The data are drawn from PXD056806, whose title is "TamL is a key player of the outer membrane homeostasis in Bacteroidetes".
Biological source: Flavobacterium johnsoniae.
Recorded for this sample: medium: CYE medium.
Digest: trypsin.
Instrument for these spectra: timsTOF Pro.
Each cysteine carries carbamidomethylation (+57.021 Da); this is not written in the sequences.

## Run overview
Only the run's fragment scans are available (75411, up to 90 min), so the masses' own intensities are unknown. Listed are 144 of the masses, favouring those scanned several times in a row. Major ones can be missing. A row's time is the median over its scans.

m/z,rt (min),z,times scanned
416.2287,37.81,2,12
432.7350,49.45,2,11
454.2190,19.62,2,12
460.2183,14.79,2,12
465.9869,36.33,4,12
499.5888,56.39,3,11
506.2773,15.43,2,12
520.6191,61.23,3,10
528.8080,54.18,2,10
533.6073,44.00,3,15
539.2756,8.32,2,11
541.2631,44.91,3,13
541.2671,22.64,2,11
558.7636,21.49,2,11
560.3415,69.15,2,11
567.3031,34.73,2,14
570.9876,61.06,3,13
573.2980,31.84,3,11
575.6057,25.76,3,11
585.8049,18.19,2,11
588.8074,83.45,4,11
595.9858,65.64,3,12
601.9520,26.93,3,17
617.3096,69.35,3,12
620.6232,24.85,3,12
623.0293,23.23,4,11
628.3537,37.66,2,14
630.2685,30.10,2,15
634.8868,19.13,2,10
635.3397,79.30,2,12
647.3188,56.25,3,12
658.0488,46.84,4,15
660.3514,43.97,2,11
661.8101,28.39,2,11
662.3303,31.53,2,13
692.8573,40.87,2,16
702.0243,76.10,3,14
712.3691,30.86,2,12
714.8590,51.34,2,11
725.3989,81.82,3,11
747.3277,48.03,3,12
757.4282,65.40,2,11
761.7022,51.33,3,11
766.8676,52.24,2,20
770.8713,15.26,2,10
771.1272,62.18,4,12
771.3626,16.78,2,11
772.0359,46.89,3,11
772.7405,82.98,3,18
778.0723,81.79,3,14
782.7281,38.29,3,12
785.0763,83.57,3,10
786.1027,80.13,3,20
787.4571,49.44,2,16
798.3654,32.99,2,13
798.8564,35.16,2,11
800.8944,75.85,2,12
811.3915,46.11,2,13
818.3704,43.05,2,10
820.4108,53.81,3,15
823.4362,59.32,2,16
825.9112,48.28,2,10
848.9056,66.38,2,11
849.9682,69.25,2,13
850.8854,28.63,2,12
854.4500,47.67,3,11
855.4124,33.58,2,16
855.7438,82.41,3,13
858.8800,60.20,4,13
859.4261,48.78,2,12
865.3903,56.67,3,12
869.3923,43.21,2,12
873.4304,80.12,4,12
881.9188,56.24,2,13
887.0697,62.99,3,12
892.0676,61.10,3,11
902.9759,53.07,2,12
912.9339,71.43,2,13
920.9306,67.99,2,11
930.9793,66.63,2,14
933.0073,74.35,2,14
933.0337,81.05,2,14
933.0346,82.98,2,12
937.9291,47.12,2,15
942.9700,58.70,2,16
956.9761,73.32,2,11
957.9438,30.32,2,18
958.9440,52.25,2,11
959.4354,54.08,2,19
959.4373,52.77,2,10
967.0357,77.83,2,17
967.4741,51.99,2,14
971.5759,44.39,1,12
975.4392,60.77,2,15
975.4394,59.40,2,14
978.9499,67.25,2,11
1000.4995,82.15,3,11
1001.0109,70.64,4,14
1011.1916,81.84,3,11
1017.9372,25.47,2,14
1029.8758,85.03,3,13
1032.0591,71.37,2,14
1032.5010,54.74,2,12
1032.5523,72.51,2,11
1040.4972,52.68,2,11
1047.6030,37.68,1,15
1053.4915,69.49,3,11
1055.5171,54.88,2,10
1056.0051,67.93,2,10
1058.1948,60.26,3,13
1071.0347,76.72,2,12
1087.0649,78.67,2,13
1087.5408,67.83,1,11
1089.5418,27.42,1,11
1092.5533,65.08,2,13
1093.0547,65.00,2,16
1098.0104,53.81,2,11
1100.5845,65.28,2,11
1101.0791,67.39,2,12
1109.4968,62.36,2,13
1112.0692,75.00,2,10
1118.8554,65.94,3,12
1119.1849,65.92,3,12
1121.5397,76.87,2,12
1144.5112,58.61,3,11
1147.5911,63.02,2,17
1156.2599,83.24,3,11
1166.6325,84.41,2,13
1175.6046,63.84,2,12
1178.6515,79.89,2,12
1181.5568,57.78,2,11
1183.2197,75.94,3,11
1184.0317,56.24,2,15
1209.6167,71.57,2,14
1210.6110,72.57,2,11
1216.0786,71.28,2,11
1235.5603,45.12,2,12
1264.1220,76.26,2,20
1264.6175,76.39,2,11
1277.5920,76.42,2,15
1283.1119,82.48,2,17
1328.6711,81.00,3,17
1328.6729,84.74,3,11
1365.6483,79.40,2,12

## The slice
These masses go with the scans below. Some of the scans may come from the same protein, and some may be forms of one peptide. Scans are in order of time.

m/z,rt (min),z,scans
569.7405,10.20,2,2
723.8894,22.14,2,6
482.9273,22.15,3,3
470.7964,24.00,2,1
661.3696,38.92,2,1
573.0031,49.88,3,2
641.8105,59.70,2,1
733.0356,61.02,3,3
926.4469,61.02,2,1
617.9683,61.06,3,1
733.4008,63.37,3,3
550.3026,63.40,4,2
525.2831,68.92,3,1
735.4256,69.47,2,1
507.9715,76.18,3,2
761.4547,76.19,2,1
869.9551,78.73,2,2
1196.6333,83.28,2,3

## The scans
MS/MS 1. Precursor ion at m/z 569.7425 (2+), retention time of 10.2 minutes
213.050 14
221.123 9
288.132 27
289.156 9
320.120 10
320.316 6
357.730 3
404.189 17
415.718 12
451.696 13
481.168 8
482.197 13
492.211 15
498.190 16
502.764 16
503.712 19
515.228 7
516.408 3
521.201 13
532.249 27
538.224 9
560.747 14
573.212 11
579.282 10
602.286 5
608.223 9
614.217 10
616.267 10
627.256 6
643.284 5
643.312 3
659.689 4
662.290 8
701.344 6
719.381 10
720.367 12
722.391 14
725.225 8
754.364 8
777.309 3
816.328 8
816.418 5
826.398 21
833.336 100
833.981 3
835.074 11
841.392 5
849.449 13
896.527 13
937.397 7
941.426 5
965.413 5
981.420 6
Suggested sequence: GTFGDEQDNR
P(correct): 0.90
From: Uncharacterized protein (Fjoh_2059, A5FI83)
Assigned peaks:
b3-H2O+: 288.132
y2+: 289.156
y3+: 404.189
y8-NH3++: 482.197
y4-NH3+: 515.228
y4+: 532.249
p-H2O++: 560.747
y5-H2O+: 643.284
y7-NH3+: 816.328
y7+: 833.336

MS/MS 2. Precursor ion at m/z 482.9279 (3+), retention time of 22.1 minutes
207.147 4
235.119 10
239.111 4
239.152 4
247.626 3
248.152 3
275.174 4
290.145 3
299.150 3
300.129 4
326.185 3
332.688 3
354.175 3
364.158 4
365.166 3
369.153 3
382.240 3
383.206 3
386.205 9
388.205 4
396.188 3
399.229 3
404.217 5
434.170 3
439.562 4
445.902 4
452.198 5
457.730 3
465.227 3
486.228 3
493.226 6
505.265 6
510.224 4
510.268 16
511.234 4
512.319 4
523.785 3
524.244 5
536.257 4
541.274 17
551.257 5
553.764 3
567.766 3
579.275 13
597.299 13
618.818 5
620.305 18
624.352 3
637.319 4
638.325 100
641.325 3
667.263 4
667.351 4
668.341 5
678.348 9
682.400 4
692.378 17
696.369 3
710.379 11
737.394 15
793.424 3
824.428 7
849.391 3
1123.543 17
Suggested sequence: IPLNGQSVPHEQK
P(correct): 0.99
From: Small ribosomal subunit protein uS5 (rpsE, A0A1J7BX65)
Assigned peaks:
internal-PH: 235.119
y2+: 275.174
internal-NGQ: 300.129
y3-H2O+: 386.205
y3+: 404.217
y9++: 505.265
internal-PLNGQ: 510.268
y4-NH3+: 524.244
y4+: 541.274
y10-NH3++: 553.764
internal-PLNGQS: 597.299
y11++: 618.818
y5-H2O+: 620.305
y5+: 638.325
y12++: 667.351
b7-H2O+: 692.378
b7+: 710.379
y6+: 737.394
y7+: 824.428
y10+: 1123.543

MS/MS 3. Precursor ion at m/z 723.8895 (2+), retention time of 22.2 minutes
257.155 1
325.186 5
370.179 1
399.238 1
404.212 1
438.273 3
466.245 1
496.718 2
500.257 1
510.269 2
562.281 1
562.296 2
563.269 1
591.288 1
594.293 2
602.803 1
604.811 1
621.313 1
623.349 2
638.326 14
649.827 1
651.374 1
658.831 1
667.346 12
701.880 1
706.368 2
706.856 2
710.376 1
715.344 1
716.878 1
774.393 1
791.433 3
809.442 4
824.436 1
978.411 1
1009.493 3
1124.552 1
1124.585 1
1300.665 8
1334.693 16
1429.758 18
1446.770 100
Same neutral mass as scan 2, at another charge and at about the same time. Shared peaks include that scan's b7+, y3+, y5+, y7+ and y12++.
Suggested sequence: IPLNGQSVPHEQK
P(correct): 0.99
From: Small ribosomal subunit protein uS5 (rpsE, A0A1J7BX65)
Assigned peaks:
internal-PLN: 325.186
y3+: 404.212
b4+: 438.273
internal-PLNGQ: 510.269
y10++: 562.281
b6+: 623.349
y5+: 638.326
y12-NH3++: 658.831
y12++: 667.346
b7+: 710.376
b8-H2O+: 791.433
b8+: 809.442
y7+: 824.436
y9+: 1009.493
b12+: 1300.665
p+: 1446.770

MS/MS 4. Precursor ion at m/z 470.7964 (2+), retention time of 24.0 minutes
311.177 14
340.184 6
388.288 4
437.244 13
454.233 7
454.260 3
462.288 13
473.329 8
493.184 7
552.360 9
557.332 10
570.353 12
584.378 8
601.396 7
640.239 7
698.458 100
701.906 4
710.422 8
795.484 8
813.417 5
Suggested sequence: EIPNVIKK
P(correct): 0.98
From: Uncharacterized protein (Fjoh_0752, A5FLY0)
Assigned peaks:
b3+: 340.184
y3+: 388.288
b4+: 454.233
p-NH3++: 462.288
y5-NH3+: 584.378
y5+: 601.396
y6+: 698.458

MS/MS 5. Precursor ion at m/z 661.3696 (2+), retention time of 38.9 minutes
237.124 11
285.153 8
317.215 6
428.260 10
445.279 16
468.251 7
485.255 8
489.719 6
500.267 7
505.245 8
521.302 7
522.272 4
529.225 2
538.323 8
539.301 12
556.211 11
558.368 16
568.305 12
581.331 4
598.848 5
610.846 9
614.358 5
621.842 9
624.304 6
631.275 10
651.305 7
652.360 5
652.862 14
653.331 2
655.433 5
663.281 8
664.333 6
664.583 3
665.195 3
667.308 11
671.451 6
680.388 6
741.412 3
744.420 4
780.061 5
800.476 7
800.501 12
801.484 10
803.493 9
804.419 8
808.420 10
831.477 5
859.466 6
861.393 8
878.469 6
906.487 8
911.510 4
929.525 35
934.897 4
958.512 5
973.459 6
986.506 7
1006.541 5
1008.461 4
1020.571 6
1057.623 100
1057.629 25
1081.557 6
Suggested sequence: TYKEEILQVAK
P(correct): 0.99
From: Uncharacterized protein (Fjoh_4367, A5FBP1)
Assigned peaks:
a2+: 237.124
y3+: 317.215
y4+: 445.279
internal-KEEI: 500.267
y5+: 558.368
y10++: 610.846
b5+: 651.305
p-H2O++: 652.360
p-NH3++: 652.862
y6+: 671.451
y7+: 800.476
b7-H2O+: 859.466
y8-H2O+: 911.510
y8+: 929.525
y9+: 1057.623

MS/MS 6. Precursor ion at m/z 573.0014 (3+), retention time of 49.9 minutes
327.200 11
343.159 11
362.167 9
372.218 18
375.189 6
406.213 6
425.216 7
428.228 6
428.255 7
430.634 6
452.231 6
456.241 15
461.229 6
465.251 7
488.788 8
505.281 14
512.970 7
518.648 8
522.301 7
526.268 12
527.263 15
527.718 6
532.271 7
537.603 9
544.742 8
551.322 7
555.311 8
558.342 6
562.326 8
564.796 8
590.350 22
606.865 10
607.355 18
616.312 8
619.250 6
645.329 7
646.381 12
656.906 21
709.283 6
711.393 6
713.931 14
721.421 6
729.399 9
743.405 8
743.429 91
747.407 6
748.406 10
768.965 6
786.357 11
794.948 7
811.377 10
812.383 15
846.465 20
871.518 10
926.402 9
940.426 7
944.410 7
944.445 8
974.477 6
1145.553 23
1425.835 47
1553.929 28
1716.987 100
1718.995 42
Suggested sequence: YKNVELVKPSGLELK
P(correct): 0.99
From: Small ribosomal subunit protein uS5 (rpsE, A0A1J7BX65)
Assigned peaks:
internal-NVE: 343.159
y7++: 372.218
b3+: 406.213
b4+: 505.281
y14+++: 518.648
y11++: 606.865
b5-H2O+: 616.312
y6+: 646.381
b13++: 729.399
y7+: 743.429
b6+: 747.407
y14-NH3++: 768.965
b7+: 846.465
y8+: 871.518
y13+: 1425.835
y14+: 1553.929
p+: 1716.987

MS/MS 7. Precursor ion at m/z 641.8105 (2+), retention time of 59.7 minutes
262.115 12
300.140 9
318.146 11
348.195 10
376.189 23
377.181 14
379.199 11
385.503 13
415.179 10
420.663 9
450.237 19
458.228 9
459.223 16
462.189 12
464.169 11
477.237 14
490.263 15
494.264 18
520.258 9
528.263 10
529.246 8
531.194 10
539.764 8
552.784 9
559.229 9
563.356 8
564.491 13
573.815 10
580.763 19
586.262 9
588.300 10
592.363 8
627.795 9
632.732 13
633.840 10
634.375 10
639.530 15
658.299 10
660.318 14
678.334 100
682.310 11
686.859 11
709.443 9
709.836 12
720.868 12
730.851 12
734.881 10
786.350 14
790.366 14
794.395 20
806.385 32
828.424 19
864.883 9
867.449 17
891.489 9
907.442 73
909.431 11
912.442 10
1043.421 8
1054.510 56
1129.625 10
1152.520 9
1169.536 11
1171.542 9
Suggested sequence: IDFTQPMAMTK
P(correct): 0.99
From: DUF306 domain-containing protein (Fjoh_4760, A5FAL0)
Assigned peaks:
internal-PMA: 300.140
a3+: 348.195
b3+: 376.189
internal-FTQ: 377.181
y3+: 379.199
y4+: 450.237
b4-H2O+: 459.223
b4+: 477.237
y6-H2O+: 660.318
y6+: 678.334
y7+: 806.385
y8+: 907.442
y9+: 1054.510
y10-NH3+: 1152.520
y10+: 1169.536

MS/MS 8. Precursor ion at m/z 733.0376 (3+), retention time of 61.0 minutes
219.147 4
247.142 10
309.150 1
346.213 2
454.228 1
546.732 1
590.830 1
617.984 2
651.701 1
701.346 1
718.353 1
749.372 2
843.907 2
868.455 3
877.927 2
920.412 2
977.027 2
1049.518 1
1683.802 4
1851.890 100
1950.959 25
Suggested sequence: VFVPAGEVYTEEIKNSQMR
P(correct): 0.90
From: Dihydrolipoamide acetyltransferase component of pyruvate dehydrogenase complex (Fjoh_1552, A5FJN7)
Assigned peaks:
a2+: 219.147
b2+: 247.142
b3+: 346.213
internal-PAGEV: 454.228
y12++: 749.372
y15++: 877.927
y18++: 1049.518
y14+: 1683.802
y16+: 1851.890
y17+: 1950.959

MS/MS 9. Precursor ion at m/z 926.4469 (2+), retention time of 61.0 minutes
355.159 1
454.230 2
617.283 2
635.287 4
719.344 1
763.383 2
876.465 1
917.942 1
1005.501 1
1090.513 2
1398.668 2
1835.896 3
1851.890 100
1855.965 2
Suggested sequence: PAGEVYTEEIKNSQMR
P(correct): 0.90
From: Dihydrolipoamide acetyltransferase component of pyruvate dehydrogenase complex (Fjoh_1552, A5FJN7)
Assigned peaks:
b4+: 355.159
b5+: 454.230
b6+: 617.283
y5+: 635.287
y6+: 763.383
y7+: 876.465
p-NH3++: 917.942
y8+: 1005.501
y11+: 1398.668

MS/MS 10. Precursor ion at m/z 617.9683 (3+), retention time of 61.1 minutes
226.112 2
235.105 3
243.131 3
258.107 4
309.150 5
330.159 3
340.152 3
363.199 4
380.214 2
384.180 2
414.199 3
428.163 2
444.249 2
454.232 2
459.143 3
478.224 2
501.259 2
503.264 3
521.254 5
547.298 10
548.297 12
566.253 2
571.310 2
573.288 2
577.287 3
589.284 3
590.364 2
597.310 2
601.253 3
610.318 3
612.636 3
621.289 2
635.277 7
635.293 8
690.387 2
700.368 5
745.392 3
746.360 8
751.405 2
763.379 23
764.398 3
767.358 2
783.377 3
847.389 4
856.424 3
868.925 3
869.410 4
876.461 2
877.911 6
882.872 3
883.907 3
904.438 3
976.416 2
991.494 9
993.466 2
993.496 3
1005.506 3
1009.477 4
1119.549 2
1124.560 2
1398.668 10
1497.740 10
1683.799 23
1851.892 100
The same neutral mass as scan 9, at another charge and at about the same time. Recurring here: scan 9's b5+, y5+, y6+, y7+, y8+ and y11+.
Suggested sequence: PAGEVYTEEIKNSQMR
P(correct): 0.99
From: Dihydrolipoamide acetyltransferase component of pyruvate dehydrogenase complex (Fjoh_1552, A5FJN7)
Assigned peaks:
internal-AGE: 258.107
y5-H2O++: 309.150
b5+: 454.232
y8++: 503.264
y4+: 521.254
y5+: 635.293
y6-NH3+: 746.360
y6+: 763.379
b8+: 847.389
y15-H2O++: 868.925
y15-NH3++: 869.410
y7+: 876.461
y15++: 877.911
b9+: 976.416
y8+: 1005.506
y11+: 1398.668
y12+: 1497.740
y14+: 1683.799
p+: 1851.892

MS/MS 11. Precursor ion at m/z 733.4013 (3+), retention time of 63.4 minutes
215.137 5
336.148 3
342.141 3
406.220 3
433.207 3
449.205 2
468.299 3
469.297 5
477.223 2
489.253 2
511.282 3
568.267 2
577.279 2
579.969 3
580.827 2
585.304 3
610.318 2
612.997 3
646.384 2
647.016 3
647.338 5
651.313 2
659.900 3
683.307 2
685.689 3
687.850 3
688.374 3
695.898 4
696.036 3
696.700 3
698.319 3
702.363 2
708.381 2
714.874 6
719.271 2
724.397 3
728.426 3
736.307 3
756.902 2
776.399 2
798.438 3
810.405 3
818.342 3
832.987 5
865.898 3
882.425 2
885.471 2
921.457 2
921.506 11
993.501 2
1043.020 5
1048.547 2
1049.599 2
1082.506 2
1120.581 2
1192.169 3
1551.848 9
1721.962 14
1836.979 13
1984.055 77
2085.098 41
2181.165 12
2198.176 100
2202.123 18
Suggested sequence: ITFDGLYPNKKPTITFNTK
P(correct): 0.99
From: DUF306 domain-containing protein (Fjoh_4760, A5FAL0)
Assigned peaks:
b2+: 215.137
internal-FDGL: 433.207
internal-DGLY: 449.205
y10-NH3++: 580.827
y5+: 610.318
y16+++: 612.997
y11++: 646.384
b6+: 647.338
b7+: 810.405
y14++: 832.987
y8+: 921.506
y9+: 1049.599
y13+: 1551.848
y15+: 1721.962
b16+: 1836.979
y17+: 1984.055
y18+: 2085.098
p+: 2198.176

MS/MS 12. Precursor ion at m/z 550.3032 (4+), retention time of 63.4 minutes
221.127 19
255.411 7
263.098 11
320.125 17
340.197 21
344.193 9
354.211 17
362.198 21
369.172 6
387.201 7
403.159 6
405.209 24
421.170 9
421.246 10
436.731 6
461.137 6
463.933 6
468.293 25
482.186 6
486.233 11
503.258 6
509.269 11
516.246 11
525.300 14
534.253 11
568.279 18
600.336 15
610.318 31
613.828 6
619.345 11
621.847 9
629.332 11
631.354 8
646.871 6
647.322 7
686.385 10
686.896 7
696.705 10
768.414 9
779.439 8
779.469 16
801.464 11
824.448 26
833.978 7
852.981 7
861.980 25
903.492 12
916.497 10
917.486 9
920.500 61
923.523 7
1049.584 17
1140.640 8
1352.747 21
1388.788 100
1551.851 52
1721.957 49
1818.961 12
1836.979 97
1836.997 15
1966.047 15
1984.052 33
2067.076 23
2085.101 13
The same neutral mass as scan 11, in a different charge state and at about the same time. The peaks in common include scan 11's b16+, y5+, y9+, y13+, y15+, y17+ and y18+.
Suggested sequence: ITFDGLYPNKKPTITFNTK
P(correct): 0.99
From: DUF306 domain-containing protein (Fjoh_4760, A5FAL0)
Assigned peaks:
internal-FDG: 320.125
internal-PNK: 340.197
b3-H2O+: 344.193
y3+: 362.198
internal-TFDG: 421.170
internal-PNKK: 468.293
internal-YPNK: 503.258
y4+: 509.269
b5-H2O+: 516.246
y9++: 525.300
b5+: 534.253
y5+: 610.318
b6-H2O+: 629.332
y12-NH3++: 686.385
y7+: 824.448
y8-H2O+: 903.492
y9+: 1049.584
y12+: 1388.788
y13+: 1551.851
y15+: 1721.957
b16-H2O+: 1818.961
y16+: 1836.979
b16+: 1836.997
y17-H2O+: 1966.047
y17+: 1984.052
y18-H2O+: 2067.076
y18+: 2085.101

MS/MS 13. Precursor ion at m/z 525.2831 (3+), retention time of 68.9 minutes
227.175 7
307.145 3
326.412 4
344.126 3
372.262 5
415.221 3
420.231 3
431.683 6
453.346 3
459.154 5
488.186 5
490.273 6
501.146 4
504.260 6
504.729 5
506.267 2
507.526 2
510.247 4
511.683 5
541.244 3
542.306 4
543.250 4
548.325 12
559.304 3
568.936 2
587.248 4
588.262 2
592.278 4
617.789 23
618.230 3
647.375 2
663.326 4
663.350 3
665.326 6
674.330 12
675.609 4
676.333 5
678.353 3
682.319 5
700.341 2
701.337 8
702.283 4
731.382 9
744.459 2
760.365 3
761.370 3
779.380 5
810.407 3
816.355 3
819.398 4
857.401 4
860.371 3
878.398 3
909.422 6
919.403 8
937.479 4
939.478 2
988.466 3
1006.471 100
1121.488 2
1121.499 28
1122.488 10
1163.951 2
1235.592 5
Suggested sequence: ILLIDPMDDKLCK
P(correct): 0.99
From: Uncharacterized protein (Fjoh_4367, A5FBP1)
Assigned peaks:
b2+: 227.175
y2+: 307.145
internal-DPM: 344.126
y3+: 420.231
b4+: 453.346
internal-DPMD: 459.154
y4+: 548.325
internal-PMDDK: 587.248
y10++: 617.789
y5+: 663.350
y11-H2O++: 665.326
y11++: 674.330
y6-H2O+: 760.365
y7+: 909.422
y8-H2O+: 988.466
y8+: 1006.471
y9+: 1121.499

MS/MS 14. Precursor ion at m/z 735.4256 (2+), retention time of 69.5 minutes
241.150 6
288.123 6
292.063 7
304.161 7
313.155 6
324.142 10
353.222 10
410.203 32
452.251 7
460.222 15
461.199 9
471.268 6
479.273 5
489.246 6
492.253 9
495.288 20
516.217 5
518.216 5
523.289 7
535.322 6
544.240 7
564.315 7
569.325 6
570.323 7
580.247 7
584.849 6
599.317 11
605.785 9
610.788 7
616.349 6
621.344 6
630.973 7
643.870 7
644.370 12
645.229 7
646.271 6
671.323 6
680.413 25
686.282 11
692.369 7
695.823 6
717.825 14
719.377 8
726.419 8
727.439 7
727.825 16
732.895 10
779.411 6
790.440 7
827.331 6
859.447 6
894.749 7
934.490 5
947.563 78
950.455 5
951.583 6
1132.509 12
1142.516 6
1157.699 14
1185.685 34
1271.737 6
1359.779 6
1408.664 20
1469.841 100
Suggested sequence: PTNPIPAVPIPTPR
P(correct): 0.90
From: Uncharacterized protein (Fjoh_2059, A5FI83)
Assigned peaks:
b3+: 313.155
b4+: 410.203
a5+: 495.288
b5+: 523.289
y6+: 680.413
p-H2O++: 726.419
b8+: 790.440
y9+: 947.563
y11+: 1157.699
y12+: 1271.737
p+: 1469.841

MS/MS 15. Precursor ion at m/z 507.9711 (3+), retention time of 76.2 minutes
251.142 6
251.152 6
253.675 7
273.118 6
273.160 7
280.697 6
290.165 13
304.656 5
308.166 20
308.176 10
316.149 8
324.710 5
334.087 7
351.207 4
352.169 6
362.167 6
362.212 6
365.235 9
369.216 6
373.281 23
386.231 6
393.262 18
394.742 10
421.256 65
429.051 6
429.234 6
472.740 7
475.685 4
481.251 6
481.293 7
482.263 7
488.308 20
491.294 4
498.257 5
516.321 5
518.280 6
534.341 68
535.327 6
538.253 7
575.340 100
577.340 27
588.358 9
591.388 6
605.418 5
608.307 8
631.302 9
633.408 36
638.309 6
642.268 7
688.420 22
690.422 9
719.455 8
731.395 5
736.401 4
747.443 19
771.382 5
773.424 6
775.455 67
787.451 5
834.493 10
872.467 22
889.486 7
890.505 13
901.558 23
Suggested sequence: AVHLIVNSLSDLLK
P(correct): 0.99
From: Starvation-inducible DNA-binding protein (SAMN05444388_102322, A0A1M5J1B0)
Assigned peaks:
internal-HL: 251.152
b3-H2O+: 290.165
b3+: 308.176
internal-LSD: 316.149
y3+: 373.281
a4+: 393.262
b4+: 421.256
internal-LSDL: 429.234
y4+: 488.308
b5+: 534.341
y5+: 575.340
b6+: 633.408
y6+: 688.420
a7+: 719.455
b7+: 747.443
y7+: 775.455
b8+: 834.493
y8-NH3+: 872.467

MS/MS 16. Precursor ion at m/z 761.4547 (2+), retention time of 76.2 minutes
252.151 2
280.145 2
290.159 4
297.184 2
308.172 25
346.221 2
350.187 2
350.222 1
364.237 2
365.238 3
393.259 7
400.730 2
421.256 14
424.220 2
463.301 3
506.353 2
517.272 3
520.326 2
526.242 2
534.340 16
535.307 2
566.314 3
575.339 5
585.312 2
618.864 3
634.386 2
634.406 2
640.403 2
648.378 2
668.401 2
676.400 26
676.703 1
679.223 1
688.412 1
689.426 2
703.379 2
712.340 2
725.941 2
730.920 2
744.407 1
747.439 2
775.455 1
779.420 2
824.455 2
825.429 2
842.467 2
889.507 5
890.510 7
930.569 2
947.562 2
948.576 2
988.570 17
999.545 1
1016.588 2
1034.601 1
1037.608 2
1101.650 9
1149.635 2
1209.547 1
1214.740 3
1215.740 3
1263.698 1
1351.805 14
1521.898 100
Same neutral mass as scan 15, in a different charge state and at about the same time. Shared peaks include that scan's b3+, b4+, b5+, b7+, y5+, y6+ and y7+.
Suggested sequence: AVHLIVNSLSDLLK
P(correct): 0.99
From: Starvation-inducible DNA-binding protein (SAMN05444388_102322, A0A1M5J1B0)
Assigned peaks:
b3-H2O+: 290.159
b3+: 308.172
internal-HLI: 364.237
a4+: 393.259
b4+: 421.256
internal-VHLI: 463.301
b5+: 534.340
b11-H2O++: 566.314
y5+: 575.339
y12++: 676.400
y6+: 688.412
y13++: 725.941
b7+: 747.439
y7+: 775.455
y8+: 889.507
b9+: 947.562
y9+: 988.570
b10-H2O+: 1016.588
b10+: 1034.601
y10+: 1101.650
b11+: 1149.635
y11+: 1214.740
y11+ iso1: 1215.740
y12+: 1351.805
p+: 1521.898

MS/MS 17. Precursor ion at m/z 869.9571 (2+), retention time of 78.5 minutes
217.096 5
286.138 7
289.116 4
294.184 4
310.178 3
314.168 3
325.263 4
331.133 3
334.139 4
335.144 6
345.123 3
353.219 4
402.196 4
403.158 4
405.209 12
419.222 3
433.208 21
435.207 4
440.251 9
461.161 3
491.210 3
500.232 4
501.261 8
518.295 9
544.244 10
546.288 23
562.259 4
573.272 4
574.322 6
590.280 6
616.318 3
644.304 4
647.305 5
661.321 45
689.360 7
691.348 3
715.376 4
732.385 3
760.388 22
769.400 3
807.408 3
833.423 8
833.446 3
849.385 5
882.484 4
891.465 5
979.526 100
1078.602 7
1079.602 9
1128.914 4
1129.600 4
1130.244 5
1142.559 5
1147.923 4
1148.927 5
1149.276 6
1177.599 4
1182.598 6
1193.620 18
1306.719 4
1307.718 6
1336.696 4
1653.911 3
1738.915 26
Suggested sequence: VADFIDVPLTQVMYK
P(correct): 0.99
From: Agmatine deiminase (SAMN05444388_104171, A0A1M6V0T3)
Assigned peaks:
b3+: 286.138
y2+: 310.178
internal-ADF: 334.139
b4+: 433.208
internal-PLTQ: 440.251
a5+: 518.295
b5+: 546.288
b6+: 661.321
b7+: 760.388
y6+: 769.400
y7+: 882.484
y8+: 979.526
y9+: 1078.602
y9+ iso1: 1079.602
b11-NH3+: 1182.598
y10+: 1193.620
y11+: 1306.719
y11+ iso1: 1307.718
p+: 1738.915

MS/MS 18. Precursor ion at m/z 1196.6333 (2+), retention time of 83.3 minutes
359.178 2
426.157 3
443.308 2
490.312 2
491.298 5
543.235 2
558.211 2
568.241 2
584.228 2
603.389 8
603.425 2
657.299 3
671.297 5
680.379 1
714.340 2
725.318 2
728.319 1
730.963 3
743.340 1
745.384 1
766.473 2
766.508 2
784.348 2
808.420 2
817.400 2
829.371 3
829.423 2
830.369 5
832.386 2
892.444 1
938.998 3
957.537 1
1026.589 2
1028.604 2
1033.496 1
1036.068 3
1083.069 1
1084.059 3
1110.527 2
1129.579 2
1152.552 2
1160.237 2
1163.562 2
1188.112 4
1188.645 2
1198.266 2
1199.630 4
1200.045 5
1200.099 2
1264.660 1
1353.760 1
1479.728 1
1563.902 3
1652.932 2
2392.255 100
Suggested sequence: NIDEAQASPLAQQLFYLPFVK
P(correct): 0.99
From: Fe-S cluster biogenesis protein NfuA, 4Fe-4S-binding domain (SAMN05444388_101237, A0A1M5G3D3)
Assigned peaks:
y4+: 490.312
b5+: 543.235
y5+: 603.389
b6+: 671.297
b7-NH3+: 725.318
b8+: 829.371
y8+: 1026.589
y19++: 1083.069
b11+: 1110.527
p-NH3++: 1188.112
y11+: 1353.760
b14+: 1479.728
y13+: 1563.902
p+: 2392.255

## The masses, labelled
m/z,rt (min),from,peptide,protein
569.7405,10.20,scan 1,GTFGDEQDNR,Uncharacterized protein (A5FI83)
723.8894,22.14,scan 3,IPLNGQSVPHEQK,rpsE
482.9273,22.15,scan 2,IPLNGQSVPHEQK,rpsE
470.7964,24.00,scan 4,EIPNVIKK,Uncharacterized protein (A5FLY0)
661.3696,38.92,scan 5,TYKEEILQVAK,Uncharacterized protein (A5FBP1)
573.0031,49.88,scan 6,YKNVELVKPSGLELK,rpsE
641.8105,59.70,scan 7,IDFTQPMAMTK,DUF306 domain-containing protein (A5FAL0)
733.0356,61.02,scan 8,VFVPAGEVYTEEIKNSQMR,Dihydrolipoamide acetyltransferase component of pyruvate dehydrogenase complex (A5FJN7)
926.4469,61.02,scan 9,PAGEVYTEEIKNSQMR,Dihydrolipoamide acetyltransferase component of pyruvate dehydrogenase complex (A5FJN7)
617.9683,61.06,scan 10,PAGEVYTEEIKNSQMR,Dihydrolipoamide acetyltransferase component of pyruvate dehydrogenase complex (A5FJN7)
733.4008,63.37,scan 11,ITFDGLYPNKKPTITFNTK,DUF306 domain-containing protein (A5FAL0)
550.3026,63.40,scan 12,ITFDGLYPNKKPTITFNTK,DUF306 domain-containing protein (A5FAL0)
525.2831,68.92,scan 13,ILLIDPMDDKLCK,Uncharacterized protein (A5FBP1)
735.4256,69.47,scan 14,PTNPIPAVPIPTPR,Uncharacterized protein (A5FI83)
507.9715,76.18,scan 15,AVHLIVNSLSDLLK,Starvation-inducible DNA-binding protein (A0A1M5J1B0)
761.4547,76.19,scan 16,AVHLIVNSLSDLLK,Starvation-inducible DNA-binding protein (A0A1M5J1B0)
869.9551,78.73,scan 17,VADFIDVPLTQVMYK,Agmatine deiminase (A0A1M6V0T3)
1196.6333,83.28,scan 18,NIDEAQASPLAQQLFYLPFVK,"Fe-S cluster biogenesis protein NfuA, 4Fe-4S-binding domain (A0A1M5G3D3)"

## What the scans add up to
- Scans 1 and 14: 2 peptides of Uncharacterized protein (Fjoh_2059, A5FI83). These scans cover residues 2-15 and 1125-1134 of its 2481 residues.
- Scans 2, 3 and 6: 2 peptides of Small ribosomal subunit protein uS5 (rpsE, A0A1J7BX65). These scans cover residues 4-18 and 80-92 of its 173 residues.
- Scans 5 and 13: 2 peptides of Uncharacterized protein (Fjoh_4367, A5FBP1). These scans cover residues 139-151 and 238-248 of its 305 residues.
- Scans 7, 11 and 12: 2 peptides of DUF306 domain-containing protein (Fjoh_4760, A5FAL0). These scans cover residues 46-64 and 88-98 of its 145 residues.
- Scans 8, 9 and 10: 2 peptides of Dihydrolipoamide acetyltransferase component of pyruvate dehydrogenase complex (Fjoh_1552, A5FJN7). These scans cover residues 313-331 of its 545 residues.